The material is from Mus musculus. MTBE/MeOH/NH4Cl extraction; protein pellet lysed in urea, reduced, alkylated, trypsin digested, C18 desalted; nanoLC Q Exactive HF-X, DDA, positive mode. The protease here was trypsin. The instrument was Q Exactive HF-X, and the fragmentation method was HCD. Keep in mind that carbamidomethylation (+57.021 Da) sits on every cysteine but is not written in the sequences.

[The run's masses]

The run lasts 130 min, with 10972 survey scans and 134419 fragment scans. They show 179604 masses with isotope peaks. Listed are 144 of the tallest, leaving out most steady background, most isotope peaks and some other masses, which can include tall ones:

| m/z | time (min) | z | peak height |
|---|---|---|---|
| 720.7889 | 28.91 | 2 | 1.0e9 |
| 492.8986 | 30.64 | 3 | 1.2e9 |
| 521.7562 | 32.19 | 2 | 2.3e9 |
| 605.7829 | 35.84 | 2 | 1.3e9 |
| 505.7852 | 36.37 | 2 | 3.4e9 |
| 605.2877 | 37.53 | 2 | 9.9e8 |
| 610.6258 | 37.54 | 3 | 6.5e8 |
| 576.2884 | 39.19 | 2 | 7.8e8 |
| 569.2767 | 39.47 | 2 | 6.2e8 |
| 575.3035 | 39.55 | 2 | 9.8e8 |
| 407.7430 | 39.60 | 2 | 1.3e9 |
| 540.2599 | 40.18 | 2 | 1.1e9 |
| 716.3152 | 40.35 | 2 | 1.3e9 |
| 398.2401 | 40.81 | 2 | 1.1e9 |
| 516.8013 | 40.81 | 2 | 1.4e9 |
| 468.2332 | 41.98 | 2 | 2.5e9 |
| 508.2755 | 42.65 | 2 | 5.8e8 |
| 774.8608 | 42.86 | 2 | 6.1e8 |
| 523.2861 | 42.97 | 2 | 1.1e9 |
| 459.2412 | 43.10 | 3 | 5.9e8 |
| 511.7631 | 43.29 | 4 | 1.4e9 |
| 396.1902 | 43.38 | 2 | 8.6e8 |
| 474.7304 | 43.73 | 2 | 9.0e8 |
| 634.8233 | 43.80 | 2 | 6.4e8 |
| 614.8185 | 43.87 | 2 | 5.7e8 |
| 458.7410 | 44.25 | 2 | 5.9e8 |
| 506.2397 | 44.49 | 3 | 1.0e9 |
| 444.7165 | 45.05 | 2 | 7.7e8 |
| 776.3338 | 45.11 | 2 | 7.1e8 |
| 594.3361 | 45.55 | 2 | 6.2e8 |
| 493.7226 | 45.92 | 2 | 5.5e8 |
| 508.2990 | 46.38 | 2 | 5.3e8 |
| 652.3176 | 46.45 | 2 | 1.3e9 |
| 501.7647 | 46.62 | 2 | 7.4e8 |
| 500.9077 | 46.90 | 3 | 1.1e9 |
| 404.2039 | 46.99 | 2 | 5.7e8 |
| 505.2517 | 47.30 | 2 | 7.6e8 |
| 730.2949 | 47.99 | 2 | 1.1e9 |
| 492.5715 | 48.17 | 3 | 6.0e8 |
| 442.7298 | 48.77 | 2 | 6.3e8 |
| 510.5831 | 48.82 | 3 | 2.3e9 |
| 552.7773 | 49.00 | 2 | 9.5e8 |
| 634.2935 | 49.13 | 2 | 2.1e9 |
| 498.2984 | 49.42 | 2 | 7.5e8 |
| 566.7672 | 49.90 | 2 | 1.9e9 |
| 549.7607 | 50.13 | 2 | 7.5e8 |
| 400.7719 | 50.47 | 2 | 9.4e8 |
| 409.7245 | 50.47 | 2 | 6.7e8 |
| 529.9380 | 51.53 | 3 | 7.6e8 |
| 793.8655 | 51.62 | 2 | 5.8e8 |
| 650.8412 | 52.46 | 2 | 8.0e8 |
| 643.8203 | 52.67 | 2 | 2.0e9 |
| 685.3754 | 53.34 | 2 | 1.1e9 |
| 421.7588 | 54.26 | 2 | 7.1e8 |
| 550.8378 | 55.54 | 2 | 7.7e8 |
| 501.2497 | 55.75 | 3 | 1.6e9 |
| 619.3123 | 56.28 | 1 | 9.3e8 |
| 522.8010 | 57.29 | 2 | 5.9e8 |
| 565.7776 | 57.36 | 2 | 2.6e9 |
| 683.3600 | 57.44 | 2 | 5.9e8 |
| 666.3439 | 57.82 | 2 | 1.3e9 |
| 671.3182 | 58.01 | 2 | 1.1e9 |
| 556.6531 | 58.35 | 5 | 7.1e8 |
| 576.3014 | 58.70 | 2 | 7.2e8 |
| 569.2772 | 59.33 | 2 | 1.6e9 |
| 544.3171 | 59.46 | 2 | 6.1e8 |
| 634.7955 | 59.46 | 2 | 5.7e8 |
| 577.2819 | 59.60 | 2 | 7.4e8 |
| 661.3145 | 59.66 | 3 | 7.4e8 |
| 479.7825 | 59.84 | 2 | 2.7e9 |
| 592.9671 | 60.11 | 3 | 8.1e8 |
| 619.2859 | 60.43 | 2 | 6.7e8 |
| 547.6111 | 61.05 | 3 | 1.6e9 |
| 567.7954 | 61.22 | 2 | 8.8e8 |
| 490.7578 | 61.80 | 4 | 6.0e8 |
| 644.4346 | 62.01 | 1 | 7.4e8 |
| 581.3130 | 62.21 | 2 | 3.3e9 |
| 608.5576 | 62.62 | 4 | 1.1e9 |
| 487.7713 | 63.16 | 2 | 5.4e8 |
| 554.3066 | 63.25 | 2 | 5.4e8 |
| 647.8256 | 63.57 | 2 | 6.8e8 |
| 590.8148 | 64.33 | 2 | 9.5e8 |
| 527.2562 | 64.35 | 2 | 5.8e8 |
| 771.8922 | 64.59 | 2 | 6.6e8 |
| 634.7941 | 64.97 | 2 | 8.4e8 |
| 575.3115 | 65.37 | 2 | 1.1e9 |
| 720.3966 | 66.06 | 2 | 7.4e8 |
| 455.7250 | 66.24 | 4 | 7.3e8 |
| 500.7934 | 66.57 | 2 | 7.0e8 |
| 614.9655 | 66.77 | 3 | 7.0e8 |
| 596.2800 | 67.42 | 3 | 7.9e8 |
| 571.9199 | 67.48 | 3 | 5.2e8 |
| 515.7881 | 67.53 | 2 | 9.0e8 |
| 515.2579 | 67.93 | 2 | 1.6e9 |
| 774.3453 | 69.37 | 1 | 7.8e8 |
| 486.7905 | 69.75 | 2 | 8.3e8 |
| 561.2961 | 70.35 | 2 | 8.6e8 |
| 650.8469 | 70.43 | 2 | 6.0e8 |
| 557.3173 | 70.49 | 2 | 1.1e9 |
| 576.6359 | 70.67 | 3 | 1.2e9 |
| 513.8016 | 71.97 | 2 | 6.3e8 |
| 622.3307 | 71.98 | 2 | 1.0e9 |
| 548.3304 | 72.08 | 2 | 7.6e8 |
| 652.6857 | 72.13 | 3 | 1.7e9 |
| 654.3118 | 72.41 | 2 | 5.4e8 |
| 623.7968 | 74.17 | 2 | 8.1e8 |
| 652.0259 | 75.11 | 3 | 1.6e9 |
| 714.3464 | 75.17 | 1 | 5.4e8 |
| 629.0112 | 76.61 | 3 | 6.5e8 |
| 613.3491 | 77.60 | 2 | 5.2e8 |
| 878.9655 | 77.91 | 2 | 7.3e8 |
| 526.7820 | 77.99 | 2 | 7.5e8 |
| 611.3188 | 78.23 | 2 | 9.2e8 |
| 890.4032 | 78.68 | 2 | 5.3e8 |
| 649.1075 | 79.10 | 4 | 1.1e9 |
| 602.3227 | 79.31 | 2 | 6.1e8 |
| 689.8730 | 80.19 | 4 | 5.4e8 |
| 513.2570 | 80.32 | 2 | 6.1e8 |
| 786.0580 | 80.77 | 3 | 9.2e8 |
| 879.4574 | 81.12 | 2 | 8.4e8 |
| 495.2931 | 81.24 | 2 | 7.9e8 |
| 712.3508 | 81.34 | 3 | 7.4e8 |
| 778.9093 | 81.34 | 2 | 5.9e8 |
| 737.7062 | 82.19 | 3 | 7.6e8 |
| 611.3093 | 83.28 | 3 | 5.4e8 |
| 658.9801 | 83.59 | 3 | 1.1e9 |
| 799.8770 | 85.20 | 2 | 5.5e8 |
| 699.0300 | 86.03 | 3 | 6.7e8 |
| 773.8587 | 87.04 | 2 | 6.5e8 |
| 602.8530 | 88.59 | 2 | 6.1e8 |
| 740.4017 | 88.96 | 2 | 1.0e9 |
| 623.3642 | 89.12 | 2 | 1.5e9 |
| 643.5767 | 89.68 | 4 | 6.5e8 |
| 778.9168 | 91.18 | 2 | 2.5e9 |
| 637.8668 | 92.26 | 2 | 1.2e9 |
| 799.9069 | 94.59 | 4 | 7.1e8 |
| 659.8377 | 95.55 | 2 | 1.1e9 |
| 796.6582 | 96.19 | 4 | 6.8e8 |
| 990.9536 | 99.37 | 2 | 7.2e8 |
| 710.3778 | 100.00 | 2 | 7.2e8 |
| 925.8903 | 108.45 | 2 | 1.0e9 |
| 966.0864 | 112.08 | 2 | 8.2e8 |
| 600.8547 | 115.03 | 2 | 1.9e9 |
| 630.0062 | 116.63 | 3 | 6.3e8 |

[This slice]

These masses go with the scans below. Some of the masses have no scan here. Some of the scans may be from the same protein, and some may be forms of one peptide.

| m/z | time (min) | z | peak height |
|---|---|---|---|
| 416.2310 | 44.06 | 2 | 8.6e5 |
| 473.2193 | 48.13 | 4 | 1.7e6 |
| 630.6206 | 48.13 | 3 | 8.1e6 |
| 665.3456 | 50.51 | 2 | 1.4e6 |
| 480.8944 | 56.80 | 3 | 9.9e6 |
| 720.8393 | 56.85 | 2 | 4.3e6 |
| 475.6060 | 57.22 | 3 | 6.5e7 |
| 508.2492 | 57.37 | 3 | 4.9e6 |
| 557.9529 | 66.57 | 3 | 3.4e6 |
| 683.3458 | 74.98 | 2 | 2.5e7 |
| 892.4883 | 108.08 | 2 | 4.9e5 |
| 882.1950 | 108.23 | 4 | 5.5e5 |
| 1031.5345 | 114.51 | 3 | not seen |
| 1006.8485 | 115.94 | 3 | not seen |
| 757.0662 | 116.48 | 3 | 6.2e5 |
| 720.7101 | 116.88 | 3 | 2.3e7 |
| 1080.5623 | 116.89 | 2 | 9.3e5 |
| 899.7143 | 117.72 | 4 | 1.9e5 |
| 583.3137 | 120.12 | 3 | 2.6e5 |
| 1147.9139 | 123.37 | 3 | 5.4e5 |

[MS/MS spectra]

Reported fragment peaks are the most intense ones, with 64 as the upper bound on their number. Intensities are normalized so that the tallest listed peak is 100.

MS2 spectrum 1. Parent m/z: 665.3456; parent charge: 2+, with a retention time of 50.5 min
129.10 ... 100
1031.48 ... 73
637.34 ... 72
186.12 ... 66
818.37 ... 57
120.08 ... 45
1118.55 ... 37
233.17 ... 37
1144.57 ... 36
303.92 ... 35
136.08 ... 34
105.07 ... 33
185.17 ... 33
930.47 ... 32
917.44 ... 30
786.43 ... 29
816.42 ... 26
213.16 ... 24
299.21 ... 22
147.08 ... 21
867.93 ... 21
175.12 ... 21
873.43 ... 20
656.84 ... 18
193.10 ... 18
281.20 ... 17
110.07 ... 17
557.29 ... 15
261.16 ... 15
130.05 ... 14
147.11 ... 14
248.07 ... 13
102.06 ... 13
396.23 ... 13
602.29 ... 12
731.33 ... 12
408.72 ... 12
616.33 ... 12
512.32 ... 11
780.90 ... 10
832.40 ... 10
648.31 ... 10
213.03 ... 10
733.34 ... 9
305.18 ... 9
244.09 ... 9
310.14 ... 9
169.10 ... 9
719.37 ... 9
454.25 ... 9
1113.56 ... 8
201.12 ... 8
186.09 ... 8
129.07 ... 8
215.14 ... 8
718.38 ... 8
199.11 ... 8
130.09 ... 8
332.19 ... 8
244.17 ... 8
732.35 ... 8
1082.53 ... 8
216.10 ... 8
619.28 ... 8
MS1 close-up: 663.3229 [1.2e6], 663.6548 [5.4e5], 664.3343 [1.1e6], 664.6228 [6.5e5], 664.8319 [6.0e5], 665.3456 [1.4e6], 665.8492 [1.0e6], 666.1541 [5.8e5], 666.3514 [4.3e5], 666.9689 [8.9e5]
Putative IDs: {"GKINVSEYTYR": 0.99}
Protein: Guanylate cyclase soluble subunit beta-1 (Gucy1b1, O54865)
Ion assignments: 102.06 [immonium E], 136.08 [immonium Y], 169.10 [b2-NH3], 175.12 [y1], 186.12 [b2], 281.20 [b3-H2O], 299.21 [b3], 396.23 [b4-NH3], 512.32 [b5], 602.29 [y4], 656.84 [precursor-NH3^2+], 731.33 [y5], 818.37 [y6], 917.44 [y7], 1031.48 [y8], 1144.57 [y9]

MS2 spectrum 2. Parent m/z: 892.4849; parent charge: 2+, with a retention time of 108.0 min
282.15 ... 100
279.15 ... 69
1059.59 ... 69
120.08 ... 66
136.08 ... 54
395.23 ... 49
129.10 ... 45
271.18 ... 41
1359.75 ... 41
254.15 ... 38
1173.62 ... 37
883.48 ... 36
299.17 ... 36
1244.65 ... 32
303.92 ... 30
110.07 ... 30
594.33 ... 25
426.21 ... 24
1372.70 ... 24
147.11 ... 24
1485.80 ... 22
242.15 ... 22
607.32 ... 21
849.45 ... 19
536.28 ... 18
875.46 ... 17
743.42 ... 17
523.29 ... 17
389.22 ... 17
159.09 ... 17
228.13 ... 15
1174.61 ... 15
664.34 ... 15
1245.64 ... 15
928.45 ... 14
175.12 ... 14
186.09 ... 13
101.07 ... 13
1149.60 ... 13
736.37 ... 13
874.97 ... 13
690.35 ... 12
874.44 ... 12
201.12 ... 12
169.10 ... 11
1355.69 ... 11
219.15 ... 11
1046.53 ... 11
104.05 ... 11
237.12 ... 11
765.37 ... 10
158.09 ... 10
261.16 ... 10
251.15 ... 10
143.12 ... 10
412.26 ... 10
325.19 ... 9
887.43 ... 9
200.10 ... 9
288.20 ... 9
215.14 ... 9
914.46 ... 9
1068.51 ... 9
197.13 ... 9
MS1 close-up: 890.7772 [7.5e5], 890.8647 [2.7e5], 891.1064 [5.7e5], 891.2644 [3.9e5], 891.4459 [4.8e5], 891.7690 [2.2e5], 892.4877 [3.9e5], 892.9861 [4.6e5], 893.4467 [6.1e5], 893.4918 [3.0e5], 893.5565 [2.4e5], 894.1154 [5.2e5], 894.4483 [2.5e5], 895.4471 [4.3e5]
Putative IDs: no peptide assigned

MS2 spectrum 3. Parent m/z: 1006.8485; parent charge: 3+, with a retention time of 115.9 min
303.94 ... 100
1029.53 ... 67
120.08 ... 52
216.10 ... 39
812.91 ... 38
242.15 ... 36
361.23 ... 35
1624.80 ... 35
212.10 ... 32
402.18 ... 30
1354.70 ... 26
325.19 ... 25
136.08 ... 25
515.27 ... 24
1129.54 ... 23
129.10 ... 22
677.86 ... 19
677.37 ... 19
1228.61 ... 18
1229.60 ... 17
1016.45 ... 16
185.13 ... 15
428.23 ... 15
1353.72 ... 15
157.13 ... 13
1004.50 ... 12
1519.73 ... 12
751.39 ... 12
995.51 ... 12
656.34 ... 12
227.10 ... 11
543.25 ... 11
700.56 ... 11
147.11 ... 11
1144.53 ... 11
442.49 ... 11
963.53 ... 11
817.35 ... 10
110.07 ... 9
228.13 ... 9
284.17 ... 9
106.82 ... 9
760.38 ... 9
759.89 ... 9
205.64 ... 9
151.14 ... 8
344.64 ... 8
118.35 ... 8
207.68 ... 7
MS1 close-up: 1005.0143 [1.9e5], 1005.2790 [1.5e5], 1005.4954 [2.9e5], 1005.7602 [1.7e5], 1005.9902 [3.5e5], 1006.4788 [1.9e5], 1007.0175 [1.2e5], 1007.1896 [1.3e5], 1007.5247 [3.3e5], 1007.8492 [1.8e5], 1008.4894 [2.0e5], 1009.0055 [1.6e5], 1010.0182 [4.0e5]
Putative IDs: {"SQWLSEKFNLGLDFPNLPYLIDGSHK": 0.90}
Protein: Glutathione S-transferase Mu 3 (Gstm3, P19639)
Ion assignments: 110.07 [immonium H], 120.08 [immonium F], 129.10 [y1-H2O], 136.08 [immonium Y], 147.11 [y1], 216.10 [b2], 284.17 [y2], 325.19 [int(PNL)], 402.18 [b3], 428.23 [y4], 515.27 [b4], 543.25 [y5], 656.34 [y6], 677.37 [y12^2+], 677.86 [y12^2+ M+1], 759.89 [b13^2+], 995.51 [b17^2+], 1029.53 [y9], 1353.72 [y12]

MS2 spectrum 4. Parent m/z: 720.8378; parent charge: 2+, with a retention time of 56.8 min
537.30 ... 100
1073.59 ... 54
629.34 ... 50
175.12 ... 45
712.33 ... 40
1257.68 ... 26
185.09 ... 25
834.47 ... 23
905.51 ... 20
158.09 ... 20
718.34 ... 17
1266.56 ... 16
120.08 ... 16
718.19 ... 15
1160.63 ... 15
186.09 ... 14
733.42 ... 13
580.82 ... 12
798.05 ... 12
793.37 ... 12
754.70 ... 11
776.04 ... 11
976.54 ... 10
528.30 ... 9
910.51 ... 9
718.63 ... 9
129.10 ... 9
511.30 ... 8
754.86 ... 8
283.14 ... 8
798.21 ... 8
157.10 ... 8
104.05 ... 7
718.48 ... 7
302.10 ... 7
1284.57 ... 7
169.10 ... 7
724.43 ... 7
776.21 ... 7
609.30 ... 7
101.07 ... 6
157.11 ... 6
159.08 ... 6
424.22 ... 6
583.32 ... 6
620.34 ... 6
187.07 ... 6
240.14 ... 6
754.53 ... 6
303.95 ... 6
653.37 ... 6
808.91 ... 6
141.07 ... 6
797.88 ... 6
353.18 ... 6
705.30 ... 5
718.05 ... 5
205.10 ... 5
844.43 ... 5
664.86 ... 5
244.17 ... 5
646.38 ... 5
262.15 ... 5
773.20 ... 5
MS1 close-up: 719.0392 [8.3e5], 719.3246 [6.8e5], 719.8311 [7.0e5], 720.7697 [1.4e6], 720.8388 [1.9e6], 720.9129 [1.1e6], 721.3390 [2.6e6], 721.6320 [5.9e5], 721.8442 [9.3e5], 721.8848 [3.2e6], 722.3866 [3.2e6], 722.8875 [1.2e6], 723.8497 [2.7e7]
Putative IDs: {"RYVMGDAPNFDR": 0.90}
Protein: Glutathione S-transferase Mu 3 (Gstm3, P19639)
Ion assignments: 104.05 [immonium M], 120.08 [immonium F], 157.11 [y1-H2O], 158.09 [y1-NH3], 175.12 [y1], 705.30 [b6-NH3], 712.33 [precursor-NH3^2+], 793.37 [b7], 1266.56 [b11], 1284.57 [y11]

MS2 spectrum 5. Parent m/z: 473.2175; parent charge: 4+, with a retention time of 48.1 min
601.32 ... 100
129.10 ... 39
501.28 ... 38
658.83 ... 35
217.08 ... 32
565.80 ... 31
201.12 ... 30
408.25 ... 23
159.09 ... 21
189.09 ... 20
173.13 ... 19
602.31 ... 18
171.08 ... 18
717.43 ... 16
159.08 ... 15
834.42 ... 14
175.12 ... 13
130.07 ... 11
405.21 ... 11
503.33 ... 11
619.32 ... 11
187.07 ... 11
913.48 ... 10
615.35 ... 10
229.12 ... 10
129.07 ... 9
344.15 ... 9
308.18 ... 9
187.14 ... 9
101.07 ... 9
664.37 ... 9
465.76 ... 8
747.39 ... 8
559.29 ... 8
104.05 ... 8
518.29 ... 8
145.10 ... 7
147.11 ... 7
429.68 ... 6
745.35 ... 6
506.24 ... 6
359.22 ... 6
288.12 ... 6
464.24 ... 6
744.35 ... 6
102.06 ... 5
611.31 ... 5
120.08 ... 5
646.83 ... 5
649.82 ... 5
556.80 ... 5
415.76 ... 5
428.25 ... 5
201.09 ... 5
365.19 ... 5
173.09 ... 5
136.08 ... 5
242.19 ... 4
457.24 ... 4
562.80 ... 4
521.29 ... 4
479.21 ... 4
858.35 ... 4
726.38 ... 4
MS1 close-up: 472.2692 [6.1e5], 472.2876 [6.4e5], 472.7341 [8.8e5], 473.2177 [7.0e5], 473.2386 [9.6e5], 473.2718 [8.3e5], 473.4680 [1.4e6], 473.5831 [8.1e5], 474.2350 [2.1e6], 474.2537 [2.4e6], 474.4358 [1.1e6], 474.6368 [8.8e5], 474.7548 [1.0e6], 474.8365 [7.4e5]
Putative IDs: {"KVEWSSDTVDNEHMGR": 0.60}
Protein: E3 ubiquitin-protein ligase PPP1R11 (Ppp1r11, A5A4Y9), if the peptide is right
Ion assignments: 102.06 [immonium E], 104.05 [immonium M], 159.09 [immonium W], 175.12 [y1], 429.68 [y7^2+], 479.21 [y8^2+], 858.35 [y7]

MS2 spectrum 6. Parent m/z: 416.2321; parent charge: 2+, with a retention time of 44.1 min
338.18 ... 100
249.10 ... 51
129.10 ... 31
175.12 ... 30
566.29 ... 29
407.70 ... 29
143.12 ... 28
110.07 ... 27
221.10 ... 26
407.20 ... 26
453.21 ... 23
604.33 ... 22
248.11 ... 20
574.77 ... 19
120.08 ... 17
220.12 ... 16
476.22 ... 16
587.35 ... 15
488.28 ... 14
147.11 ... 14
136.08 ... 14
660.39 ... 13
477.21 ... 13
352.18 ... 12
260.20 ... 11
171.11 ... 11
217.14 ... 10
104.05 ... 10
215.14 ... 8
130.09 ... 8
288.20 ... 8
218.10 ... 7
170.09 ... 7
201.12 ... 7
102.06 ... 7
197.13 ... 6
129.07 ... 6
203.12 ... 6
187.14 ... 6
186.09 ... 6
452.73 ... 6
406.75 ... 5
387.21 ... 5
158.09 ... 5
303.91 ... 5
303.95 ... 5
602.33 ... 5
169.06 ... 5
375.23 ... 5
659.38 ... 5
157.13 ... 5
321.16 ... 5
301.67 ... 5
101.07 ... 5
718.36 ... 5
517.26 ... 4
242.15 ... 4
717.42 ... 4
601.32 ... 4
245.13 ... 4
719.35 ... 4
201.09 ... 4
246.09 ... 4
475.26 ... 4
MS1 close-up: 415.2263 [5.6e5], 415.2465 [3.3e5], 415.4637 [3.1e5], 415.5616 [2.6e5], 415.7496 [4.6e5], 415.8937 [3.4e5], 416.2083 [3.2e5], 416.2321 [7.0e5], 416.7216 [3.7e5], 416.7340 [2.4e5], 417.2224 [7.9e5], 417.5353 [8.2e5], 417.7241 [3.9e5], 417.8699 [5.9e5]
Putative IDs: {"GGLTQDLK": 0.90}
Protein: Cytochrome c oxidase assembly factor 7 (Coa7, Q921H9)
Ion assignments: 101.07 [immonium Q], 129.10 [y1-H2O], 130.09 [y1-NH3], 147.11 [y1], 260.20 [y2], 604.33 [y5], 717.42 [y6]

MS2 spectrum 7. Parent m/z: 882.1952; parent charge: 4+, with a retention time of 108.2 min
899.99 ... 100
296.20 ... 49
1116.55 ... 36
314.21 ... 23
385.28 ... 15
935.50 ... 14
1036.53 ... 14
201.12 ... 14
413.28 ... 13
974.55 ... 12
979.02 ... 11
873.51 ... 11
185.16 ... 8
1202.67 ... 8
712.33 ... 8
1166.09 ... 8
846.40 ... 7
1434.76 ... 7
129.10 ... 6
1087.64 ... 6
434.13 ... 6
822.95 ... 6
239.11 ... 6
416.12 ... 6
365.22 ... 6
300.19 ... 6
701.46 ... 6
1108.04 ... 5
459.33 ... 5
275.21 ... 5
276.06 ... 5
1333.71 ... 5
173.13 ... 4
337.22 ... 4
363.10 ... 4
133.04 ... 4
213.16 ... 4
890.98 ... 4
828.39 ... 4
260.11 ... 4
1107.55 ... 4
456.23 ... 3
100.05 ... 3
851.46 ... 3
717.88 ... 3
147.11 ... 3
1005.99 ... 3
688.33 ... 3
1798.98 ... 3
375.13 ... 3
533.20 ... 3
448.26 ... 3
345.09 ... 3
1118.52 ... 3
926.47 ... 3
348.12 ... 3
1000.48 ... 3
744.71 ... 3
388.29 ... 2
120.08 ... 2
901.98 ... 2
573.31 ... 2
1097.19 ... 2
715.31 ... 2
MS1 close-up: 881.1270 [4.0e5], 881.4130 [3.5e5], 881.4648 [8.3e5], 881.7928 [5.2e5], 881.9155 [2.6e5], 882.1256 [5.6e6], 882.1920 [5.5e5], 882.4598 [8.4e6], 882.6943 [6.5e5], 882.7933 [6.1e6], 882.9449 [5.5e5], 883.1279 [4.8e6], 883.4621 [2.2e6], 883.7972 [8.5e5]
Putative IDs: {"THPVHPELVSGTFLCLDCQTVIKDVEQQFK": 0.60}
Protein: DNA replication licensing factor MCM6 (Mcm6, P97311), if the peptide is right
Ion assignments: 120.08 [immonium F], 129.10 [y1-H2O], 133.04 [immonium C(cam)], 147.11 [y1], 239.11 [b2], 456.23 [b8^2+], 1005.99 [y16^2+]
Likely also present: LSLVCDSAPGPITMDLTGDLEALKK, 3+, precursor 882.13. Ions: 201.12 [b2], 275.21 [y2], 314.21 [b3], 388.29 [y3], 413.28 [b4], 459.33 [y4], 573.31 [b5], 688.33 [b6], 701.46 [y6], 846.40 [b8], 873.51 [y8], 974.55 [y9], 1087.64 [y10], 1202.67 [y11], 1333.71 [y12], 1434.76 [y13]

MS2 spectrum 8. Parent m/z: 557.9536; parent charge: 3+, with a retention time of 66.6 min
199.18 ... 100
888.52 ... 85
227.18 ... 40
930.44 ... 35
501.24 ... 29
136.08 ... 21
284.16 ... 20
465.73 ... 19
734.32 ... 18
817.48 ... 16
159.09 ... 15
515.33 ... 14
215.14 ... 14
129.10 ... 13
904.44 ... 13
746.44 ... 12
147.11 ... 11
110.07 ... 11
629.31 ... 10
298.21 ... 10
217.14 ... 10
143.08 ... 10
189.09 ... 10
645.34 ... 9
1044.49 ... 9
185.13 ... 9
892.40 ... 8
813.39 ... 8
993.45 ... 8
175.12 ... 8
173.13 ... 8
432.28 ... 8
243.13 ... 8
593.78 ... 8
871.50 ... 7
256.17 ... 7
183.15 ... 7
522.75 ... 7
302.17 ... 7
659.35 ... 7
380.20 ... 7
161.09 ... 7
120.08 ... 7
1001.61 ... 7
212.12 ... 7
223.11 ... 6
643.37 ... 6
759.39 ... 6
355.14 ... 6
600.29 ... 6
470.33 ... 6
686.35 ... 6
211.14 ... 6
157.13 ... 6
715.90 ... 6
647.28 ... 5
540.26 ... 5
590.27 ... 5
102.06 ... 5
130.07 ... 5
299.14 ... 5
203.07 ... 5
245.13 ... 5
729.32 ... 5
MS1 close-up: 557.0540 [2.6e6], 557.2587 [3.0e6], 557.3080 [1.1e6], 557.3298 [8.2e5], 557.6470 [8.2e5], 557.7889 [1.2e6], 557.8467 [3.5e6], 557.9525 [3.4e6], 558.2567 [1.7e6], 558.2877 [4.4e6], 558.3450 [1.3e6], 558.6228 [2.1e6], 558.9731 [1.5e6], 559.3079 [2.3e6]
Putative IDs: {"TSILAAANPVSGHYDR": 0.99}
Protein: DNA replication licensing factor MCM6 (Mcm6, P97311)
Ion assignments: 110.07 [immonium H], 136.08 [immonium Y], 161.09 [a2], 175.12 [y1], 189.09 [b2], 256.17 [int(LAA)], 284.16 [b3-H2O], 298.21 [int(ILA)], 302.17 [b3], 465.73 [y8^2+], 522.75 [y9^2+], 590.27 [y4], 593.78 [y11^2+], 629.31 [y12^2+], 734.32 [y6], 930.44 [y8], 1044.49 [y9]

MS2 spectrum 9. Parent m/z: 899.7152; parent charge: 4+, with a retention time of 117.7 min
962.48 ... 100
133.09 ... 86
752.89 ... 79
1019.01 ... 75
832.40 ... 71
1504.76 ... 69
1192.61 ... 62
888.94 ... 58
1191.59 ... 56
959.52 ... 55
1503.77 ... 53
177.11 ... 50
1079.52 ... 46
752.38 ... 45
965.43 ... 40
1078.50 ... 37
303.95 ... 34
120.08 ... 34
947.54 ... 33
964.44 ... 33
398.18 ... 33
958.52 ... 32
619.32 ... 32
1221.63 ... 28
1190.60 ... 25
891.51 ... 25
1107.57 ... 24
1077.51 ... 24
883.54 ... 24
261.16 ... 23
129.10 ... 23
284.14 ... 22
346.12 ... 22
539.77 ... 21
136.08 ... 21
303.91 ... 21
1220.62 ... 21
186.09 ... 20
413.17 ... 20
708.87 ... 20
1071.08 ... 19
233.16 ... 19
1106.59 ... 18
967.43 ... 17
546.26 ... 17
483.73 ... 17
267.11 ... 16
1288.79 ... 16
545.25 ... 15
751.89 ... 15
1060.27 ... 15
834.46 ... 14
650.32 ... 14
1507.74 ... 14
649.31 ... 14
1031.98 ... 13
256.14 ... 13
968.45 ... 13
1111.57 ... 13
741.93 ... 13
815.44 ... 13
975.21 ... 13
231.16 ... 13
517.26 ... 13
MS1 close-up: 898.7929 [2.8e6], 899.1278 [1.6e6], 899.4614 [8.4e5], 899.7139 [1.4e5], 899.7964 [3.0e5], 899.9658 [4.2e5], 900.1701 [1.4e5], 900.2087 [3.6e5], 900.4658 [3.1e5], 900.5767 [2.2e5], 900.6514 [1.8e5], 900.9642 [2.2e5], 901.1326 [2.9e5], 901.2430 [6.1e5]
Putative IDs: {"LKGQMIYLPEADSILFLCSPSVMNLDDLTRR": 0.90}
Protein: Guanylate cyclase soluble subunit beta-1 (Gucy1b1, O54865)
Ion assignments: 120.08 [immonium F], 136.08 [immonium Y], 413.17 [int(PEAD)], 708.87 [y12^2+], 752.38 [y13^2+], 752.89 [y13^2+ M+1], 832.40 [y14^2+], 834.46 [b7], 888.94 [y15^2+], 947.54 [b8], 958.52 [b17-NH3^2+], 962.48 [y16^2+], 1019.01 [y17^2+], 1503.77 [y13]
Likely also present: HEPVGVCGQIIPWNFPLVMQGWK, 3+, precursor 898.12. Ions: 267.11 [b2], 619.32 [b6], 649.31 [y5], 964.44 [b9], 1077.51 [b10], 1190.60 [b11]

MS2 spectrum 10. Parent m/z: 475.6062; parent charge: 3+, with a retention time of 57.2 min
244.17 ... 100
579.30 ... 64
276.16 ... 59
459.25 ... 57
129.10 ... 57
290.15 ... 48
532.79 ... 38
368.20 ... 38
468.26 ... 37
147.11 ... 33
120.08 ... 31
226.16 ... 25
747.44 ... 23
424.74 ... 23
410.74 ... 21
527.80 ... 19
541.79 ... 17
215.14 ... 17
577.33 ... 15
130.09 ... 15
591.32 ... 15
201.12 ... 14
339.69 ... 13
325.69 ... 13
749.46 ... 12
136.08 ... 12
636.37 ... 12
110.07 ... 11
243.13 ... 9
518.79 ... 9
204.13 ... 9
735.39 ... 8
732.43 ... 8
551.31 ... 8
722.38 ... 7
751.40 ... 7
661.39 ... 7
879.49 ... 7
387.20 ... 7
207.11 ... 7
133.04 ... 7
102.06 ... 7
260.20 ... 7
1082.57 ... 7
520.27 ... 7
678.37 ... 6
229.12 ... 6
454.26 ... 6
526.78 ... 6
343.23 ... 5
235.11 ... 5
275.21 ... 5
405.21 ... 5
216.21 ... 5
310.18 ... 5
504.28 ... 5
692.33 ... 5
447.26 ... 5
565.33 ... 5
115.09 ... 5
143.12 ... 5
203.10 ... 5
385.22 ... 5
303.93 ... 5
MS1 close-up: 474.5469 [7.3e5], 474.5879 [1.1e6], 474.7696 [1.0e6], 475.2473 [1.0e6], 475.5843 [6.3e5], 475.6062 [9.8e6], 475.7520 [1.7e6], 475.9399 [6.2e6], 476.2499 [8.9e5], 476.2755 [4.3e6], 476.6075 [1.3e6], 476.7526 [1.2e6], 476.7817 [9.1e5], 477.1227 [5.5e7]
Putative IDs: {"KLTFSNFGNLRK": 0.90}
Protein: Liprin-beta-1 (Ppfibp1, Q8C8U0)
Ion assignments: 120.08 [immonium F], 129.10 [y1-H2O], 130.09 [y1-NH3], 147.11 [y1], 343.23 [b3], 424.74 [y7^2+], 459.25 [y8-H2O^2+], 468.26 [y8^2+], 532.79 [y9-H2O^2+], 541.79 [y9^2+], 577.33 [b5], 1082.57 [y9]
Likely also present: IEAACFATIKDGK, 3+, precursor 475.25. Ions: 204.13 [y2], 243.13 [b2], 447.26 [y4], 661.39 [y6], 732.43 [y7], 879.49 [y8]

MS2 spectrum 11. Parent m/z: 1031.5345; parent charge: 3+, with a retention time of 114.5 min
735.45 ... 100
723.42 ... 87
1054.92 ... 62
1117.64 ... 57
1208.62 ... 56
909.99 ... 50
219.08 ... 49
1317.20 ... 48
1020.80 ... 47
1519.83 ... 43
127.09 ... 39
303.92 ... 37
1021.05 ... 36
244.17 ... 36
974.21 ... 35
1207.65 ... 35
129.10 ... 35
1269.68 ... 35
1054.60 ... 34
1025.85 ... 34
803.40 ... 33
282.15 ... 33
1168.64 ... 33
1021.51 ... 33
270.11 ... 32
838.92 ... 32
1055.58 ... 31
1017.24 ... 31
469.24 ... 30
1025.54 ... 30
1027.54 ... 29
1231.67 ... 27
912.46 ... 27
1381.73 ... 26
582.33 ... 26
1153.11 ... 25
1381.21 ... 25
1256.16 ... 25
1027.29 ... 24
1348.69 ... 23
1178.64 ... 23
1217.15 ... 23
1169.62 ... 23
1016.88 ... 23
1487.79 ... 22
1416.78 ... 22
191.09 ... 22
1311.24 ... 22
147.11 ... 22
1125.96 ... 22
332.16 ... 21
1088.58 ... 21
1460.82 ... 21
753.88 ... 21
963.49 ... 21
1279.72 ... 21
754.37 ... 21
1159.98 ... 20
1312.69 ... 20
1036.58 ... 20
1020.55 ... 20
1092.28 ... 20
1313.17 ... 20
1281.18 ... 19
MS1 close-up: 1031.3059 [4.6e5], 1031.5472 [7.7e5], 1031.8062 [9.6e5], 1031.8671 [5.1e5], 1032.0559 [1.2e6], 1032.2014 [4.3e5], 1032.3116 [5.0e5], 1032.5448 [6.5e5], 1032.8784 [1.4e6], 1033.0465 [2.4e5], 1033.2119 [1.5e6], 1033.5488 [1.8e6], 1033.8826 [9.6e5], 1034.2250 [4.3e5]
Putative IDs: {"SMLEAQQEALEELKLESAELYAEAIKR": 0.90}
Protein: Large ribosomal subunit protein mL40 (Mrpl40, Q9Z2Q5)
Ion assignments: 191.09 [a2], 219.08 [b2], 244.17 [y4^2+], 332.16 [b3], 582.33 [y10^2+], 1025.54 [precursor-H2O^3+], 1025.85 [precursor-NH3^3+], 1088.58 [y19^2+], 1153.11 [y20^2+], 1208.62 [y21-NH3^2+], 1217.15 [y21^2+], 1281.18 [y22^2+], 1381.21 [y24^2+]

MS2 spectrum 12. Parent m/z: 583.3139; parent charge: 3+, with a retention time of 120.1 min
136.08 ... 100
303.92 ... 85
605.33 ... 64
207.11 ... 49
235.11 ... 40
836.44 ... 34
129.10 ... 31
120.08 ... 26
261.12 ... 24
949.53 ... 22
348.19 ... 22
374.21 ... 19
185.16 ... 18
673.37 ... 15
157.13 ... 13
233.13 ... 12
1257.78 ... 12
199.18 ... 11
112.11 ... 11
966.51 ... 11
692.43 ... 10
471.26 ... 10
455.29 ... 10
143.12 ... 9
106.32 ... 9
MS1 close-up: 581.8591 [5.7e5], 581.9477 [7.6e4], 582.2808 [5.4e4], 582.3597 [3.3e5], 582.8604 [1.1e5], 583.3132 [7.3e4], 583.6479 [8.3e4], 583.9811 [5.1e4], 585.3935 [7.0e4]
Putative IDs: no reliable match

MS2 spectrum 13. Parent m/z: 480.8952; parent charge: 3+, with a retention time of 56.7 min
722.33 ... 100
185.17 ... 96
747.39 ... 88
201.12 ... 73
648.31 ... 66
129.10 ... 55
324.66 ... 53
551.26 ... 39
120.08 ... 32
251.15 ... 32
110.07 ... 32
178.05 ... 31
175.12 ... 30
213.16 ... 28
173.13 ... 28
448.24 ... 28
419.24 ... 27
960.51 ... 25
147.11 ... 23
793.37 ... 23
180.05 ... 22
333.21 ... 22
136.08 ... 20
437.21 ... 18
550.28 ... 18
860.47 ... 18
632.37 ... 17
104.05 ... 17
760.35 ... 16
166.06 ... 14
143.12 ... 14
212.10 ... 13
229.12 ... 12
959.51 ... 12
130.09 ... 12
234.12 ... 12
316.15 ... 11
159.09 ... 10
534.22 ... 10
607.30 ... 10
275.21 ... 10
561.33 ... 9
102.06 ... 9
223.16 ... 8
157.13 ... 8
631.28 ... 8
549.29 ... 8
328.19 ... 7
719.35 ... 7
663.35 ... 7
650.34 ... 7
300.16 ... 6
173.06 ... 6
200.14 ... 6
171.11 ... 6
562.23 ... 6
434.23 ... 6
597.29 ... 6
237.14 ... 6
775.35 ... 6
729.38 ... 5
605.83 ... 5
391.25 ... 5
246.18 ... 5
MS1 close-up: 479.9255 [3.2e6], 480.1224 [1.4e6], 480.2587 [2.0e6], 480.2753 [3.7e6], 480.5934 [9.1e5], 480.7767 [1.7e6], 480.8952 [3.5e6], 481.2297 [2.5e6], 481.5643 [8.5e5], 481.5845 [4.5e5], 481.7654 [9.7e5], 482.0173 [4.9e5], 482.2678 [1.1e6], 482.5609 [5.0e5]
Putative IDs: {"RYVMGDAPNFDR": 0.99}
Protein: Glutathione S-transferase Mu 3 (Gstm3, P19639)
Ion assignments: 104.05 [immonium M], 120.08 [immonium F], 136.08 [immonium Y], 175.12 [y1], 316.15 [y5-NH3^2+], 324.66 [y5^2+], 391.25 [a3], 419.24 [b3], 437.21 [y3], 550.28 [b4], 551.26 [y4], 607.30 [b5], 631.28 [y5-NH3], 648.31 [y5], 719.35 [y6], 722.33 [b6], 775.35 [b7-H2O], 793.37 [b7]

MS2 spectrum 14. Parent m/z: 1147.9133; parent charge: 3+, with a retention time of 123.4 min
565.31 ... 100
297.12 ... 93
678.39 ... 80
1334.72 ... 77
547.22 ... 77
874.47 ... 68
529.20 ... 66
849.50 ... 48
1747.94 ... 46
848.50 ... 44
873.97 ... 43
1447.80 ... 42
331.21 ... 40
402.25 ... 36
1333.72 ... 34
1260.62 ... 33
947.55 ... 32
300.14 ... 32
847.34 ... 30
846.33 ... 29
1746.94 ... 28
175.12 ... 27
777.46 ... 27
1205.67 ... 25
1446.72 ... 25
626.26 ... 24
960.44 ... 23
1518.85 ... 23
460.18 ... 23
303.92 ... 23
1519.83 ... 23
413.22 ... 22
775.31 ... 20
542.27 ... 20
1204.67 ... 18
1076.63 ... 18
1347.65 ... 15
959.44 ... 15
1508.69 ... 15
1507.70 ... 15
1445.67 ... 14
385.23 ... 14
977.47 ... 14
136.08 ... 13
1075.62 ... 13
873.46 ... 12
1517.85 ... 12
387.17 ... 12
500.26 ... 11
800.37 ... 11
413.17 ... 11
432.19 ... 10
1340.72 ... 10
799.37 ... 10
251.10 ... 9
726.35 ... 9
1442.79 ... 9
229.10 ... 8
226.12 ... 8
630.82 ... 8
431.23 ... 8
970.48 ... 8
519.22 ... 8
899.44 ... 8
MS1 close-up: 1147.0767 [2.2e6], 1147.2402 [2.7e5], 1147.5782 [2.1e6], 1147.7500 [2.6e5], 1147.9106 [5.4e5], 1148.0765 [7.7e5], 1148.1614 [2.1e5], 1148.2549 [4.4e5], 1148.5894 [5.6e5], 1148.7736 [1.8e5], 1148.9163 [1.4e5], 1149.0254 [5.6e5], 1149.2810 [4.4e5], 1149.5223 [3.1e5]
Putative IDs: {"LKGQMIYLPEADSILFLCSPSVMNLDDLTR selected as M+2": 0.55}
Protein: Guanylate cyclase soluble subunit beta-1 (Gucy1b1, O54865), if the peptide is right
Ion assignments: 136.08 [immonium Y], 175.12 [y1], 630.82 [y11^2+], 960.44 [y8-NH3], 977.47 [y8], 1260.62 [y11], 1347.65 [y12], 1446.72 [b13], 1507.70 [y13], 1508.69 [y13 M+1]

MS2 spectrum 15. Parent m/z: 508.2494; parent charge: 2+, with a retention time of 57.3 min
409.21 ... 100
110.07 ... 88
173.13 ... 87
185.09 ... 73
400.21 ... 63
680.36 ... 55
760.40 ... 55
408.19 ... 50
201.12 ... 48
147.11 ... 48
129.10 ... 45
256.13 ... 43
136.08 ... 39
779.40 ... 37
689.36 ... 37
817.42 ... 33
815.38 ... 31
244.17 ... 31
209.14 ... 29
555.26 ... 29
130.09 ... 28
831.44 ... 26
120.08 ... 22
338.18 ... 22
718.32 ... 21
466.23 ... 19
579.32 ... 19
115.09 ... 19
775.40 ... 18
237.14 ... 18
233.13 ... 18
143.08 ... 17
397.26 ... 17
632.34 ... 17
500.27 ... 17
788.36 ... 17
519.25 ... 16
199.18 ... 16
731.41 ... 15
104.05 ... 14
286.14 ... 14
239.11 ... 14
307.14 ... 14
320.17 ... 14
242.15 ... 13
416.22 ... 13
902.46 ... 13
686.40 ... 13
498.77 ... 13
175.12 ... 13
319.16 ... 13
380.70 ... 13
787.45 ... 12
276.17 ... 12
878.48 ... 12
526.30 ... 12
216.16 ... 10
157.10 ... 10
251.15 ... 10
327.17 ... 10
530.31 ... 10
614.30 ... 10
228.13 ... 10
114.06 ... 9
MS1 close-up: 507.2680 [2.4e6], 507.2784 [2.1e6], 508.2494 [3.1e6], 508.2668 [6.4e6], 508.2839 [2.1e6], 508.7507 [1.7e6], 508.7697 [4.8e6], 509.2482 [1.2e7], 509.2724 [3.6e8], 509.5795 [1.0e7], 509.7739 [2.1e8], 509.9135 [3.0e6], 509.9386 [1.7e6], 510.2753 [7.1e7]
Putative IDs: {"ISPYTFCK": 0.99}
Protein: Guanylate cyclase soluble subunit beta-1 (Gucy1b1, O54865)
Ion assignments: 120.08 [immonium F], 129.10 [y1-H2O], 130.09 [y1-NH3], 136.08 [immonium Y], 147.11 [y1], 173.13 [a2], 201.12 [b2], 307.14 [y2], 408.19 [y6^2+], 555.26 [y4], 718.32 [y5], 815.38 [y6]

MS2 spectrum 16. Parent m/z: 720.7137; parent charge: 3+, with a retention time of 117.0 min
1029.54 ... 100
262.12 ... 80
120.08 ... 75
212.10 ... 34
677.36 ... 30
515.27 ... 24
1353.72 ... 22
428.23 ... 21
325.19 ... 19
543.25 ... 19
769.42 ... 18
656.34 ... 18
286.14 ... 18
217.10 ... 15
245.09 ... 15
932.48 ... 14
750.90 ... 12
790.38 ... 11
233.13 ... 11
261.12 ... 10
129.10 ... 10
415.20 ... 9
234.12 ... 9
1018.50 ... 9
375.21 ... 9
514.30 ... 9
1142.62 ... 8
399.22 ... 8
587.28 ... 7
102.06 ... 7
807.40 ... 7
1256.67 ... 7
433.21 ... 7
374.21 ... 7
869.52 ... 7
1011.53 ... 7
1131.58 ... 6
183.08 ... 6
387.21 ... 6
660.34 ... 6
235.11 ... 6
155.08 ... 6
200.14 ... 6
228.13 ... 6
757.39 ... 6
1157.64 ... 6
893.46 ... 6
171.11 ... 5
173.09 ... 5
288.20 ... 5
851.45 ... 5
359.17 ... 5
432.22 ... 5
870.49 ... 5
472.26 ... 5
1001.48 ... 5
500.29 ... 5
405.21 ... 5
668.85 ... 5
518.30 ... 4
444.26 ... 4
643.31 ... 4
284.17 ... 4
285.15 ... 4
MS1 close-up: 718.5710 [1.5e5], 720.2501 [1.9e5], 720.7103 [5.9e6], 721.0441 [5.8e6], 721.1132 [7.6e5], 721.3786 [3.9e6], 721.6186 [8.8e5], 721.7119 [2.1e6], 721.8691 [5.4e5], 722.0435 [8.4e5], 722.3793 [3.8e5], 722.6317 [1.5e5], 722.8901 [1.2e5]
Against scan 3, the neutral mass is about 858.40 Da lighter. Recurring here: that scan's y2, y4, y5, y6, y9, y12 and y12^2+.
Putative IDs: {"FNLGLDFPNLPYLIDGSHK": 0.99}
Protein: Glutathione S-transferase Mu 3 (Gstm3, P19639)
Ion assignments: 120.08 [immonium F], 129.10 [y1-H2O], 171.11 [int(LG)], 200.14 [int(NL-CO)], 212.10 [int(PN)], 228.13 [int(NL)], 233.13 [int(PY-CO)], 234.12 [a2], 245.09 [b2-NH3], 261.12 [int(PY)], 262.12 [b2], 284.17 [y2], 285.15 [int(NLG)], 286.14 [int(GLD)], 325.19 [int(PNL)], 359.17 [int(FPN)], 374.21 [int(LPY)], 375.21 [b3], 399.22 [int(LGLD)], 415.20 [b4-NH3], 428.23 [y4], 432.22 [b4], 433.21 [int(GLDF)], 472.26 [int(FPNL)], 515.27 [y9^2+], 543.25 [y5], 643.31 [b6-NH3], 656.34 [y6], 660.34 [b6], 668.85 [y12-NH3^2+], 677.36 [y12^2+], 750.90 [y13^2+], 769.42 [y7], 790.38 [b7-NH3], 807.40 [b7], 893.46 [y16^2+], 932.48 [y8], 1011.53 [y9-H2O], 1018.50 [b9], 1029.54 [y9], 1131.58 [b10], 1142.62 [y10], 1256.67 [y11], 1353.72 [y12]

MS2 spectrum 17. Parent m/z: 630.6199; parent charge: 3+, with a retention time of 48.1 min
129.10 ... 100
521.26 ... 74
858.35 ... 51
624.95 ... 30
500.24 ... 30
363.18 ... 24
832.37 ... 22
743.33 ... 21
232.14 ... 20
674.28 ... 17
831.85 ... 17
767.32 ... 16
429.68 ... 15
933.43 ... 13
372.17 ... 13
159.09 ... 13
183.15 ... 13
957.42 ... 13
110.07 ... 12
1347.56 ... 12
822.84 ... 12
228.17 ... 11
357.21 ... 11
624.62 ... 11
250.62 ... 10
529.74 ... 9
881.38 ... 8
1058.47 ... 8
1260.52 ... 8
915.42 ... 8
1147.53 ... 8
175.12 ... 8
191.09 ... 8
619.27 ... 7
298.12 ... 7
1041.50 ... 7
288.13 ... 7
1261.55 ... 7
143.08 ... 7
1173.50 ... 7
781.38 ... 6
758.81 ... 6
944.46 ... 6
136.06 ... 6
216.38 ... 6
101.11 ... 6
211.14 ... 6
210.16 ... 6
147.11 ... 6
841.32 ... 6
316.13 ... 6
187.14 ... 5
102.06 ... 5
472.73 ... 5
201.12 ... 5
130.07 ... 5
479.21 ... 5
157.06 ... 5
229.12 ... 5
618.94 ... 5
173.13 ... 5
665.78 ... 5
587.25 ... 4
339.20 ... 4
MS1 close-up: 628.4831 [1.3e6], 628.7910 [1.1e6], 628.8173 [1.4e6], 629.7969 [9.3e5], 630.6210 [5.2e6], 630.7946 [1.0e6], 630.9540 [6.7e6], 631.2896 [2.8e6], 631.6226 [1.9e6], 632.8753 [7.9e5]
Putative IDs: {"KVEWSSDTVDNEHMGR": 0.99}
Protein: E3 ubiquitin-protein ligase PPP1R11 (Ppp1r11, A5A4Y9)
Ion assignments: 101.11 [a1], 102.06 [immonium E], 110.07 [immonium H], 159.09 [immonium W], 173.13 [int(TV-CO)], 175.12 [y1], 201.12 [int(TV)], 210.16 [b2-H2O], 211.14 [b2-NH3], 228.17 [b2], 229.12 [int(VE)], 232.14 [y2], 250.62 [y4^2+], 288.13 [int(EW-CO)], 298.12 [int(EW-H2O)], 316.13 [int(EW)], 339.20 [b3-H2O], 357.21 [b3], 363.18 [y3], 372.17 [y6^2+], 429.68 [y7^2+], 479.21 [y8^2+], 500.24 [y4], 529.74 [y9^2+], 587.25 [y10^2+], 624.62 [precursor-H2O^3+], 624.95 [precursor-NH3^3+], 665.78 [y12-NH3^2+], 674.28 [y12^2+], 743.33 [y6], 758.81 [y13-NH3^2+], 767.32 [y13^2+], 822.84 [y14-H2O^2+], 831.85 [y14^2+], 841.32 [y7-NH3], 858.35 [y7], 881.38 [y15^2+], 915.42 [b8-H2O], 933.43 [b8], 957.42 [y8], 1058.47 [y9], 1147.53 [b10], 1173.50 [y10], 1260.52 [y11], 1347.56 [y12]

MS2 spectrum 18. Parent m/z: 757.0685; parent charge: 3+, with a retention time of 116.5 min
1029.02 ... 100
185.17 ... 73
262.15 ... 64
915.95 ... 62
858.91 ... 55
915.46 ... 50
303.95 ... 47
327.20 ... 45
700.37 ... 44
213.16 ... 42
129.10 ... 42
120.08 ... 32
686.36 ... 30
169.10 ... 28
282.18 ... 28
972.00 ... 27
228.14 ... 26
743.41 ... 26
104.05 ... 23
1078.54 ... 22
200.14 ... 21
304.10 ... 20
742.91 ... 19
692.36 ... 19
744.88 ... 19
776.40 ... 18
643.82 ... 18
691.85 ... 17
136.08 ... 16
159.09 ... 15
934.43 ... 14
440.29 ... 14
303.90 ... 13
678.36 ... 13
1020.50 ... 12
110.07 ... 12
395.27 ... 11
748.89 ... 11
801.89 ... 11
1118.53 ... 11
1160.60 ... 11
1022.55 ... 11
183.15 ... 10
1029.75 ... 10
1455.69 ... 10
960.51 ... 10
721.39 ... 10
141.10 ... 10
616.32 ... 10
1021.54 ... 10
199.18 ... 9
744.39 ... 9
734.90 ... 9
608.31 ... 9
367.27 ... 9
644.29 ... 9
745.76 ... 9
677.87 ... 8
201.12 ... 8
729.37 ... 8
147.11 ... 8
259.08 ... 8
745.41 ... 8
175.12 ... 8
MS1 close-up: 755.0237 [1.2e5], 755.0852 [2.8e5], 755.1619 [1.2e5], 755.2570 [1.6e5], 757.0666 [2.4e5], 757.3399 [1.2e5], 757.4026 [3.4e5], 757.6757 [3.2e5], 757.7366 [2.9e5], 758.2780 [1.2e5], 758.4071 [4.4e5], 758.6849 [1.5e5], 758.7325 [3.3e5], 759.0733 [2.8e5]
Putative IDs: {"IVNLLNDLYTRFDTLTDSR": 0.99}
Protein: Guanylate cyclase soluble subunit beta-1 (Gucy1b1, O54865)
Ion assignments: 120.08 [immonium F], 136.08 [immonium Y], 175.12 [y1], 185.17 [a2], 200.14 [int(NL-CO)], 213.16 [b2], 228.14 [int(NL)], 262.15 [y2], 327.20 [b3], 440.29 [b4], 692.36 [y6], 744.39 [y12^2+], 801.89 [y13^2+], 858.91 [y14^2+], 915.46 [y15^2+], 915.95 [y15^2+ M+1], 972.00 [y16^2+], 1020.50 [y17-NH3^2+], 1029.02 [y17^2+]

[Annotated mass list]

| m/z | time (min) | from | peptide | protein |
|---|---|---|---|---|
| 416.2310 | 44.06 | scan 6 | GGLTQDLK | Coa7 |
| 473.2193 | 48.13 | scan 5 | KVEWSSDTVDNEHMGR (uncertain) | Ppp1r11, if the peptide is right |
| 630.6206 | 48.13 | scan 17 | KVEWSSDTVDNEHMGR | Ppp1r11 |
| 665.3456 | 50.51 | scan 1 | GKINVSEYTYR | Gucy1b1 |
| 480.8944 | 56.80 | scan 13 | RYVMGDAPNFDR | Gstm3 |
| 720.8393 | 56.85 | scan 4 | RYVMGDAPNFDR | Gstm3 |
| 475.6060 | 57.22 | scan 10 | KLTFSNFGNLRK | Ppfibp1 |
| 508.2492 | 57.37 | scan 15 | ISPYTFCK | Gucy1b1 |
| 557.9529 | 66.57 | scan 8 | TSILAAANPVSGHYDR | Mcm6 |
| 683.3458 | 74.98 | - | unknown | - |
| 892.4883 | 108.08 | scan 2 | unknown | - |
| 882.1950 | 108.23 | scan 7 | THPVHPELVSGTFLCLDCQTVIKDVEQQFK (uncertain) | Mcm6, if the peptide is right |
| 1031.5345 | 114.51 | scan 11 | SMLEAQQEALEELKLESAELYAEAIKR | Mrpl40 |
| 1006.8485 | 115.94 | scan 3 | SQWLSEKFNLGLDFPNLPYLIDGSHK | Gstm3 |
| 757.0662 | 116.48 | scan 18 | IVNLLNDLYTRFDTLTDSR | Gucy1b1 |
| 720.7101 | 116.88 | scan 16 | FNLGLDFPNLPYLIDGSHK | Gstm3 |
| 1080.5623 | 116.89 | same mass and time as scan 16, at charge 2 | FNLGLDFPNLPYLIDGSHK | Gstm3 |
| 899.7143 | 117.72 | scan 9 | LKGQMIYLPEADSILFLCSPSVMNLDDLTRR | Gucy1b1 |
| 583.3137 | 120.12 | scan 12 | unknown | - |
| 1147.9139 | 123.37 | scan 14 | LKGQMIYLPEADSILFLCSPSVMNLDDLTR selected as M+2 (uncertain) | Gucy1b1, if the peptide is right |

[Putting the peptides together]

- Scans 1, 9, 15 and 18: 4 peptides of Guanylate cyclase soluble subunit beta-1 (Gucy1b1, O54865). These scans cover residues 208-215, 306-336, 446-464 and 560-570 of its 620 residues. Scan 14 may belong here too.
- Scans 3, 4, 13 and 16: 3 peptides of Glutathione S-transferase Mu 3 (Gstm3, P19639). These scans cover residues 32-69 of its 218 residues.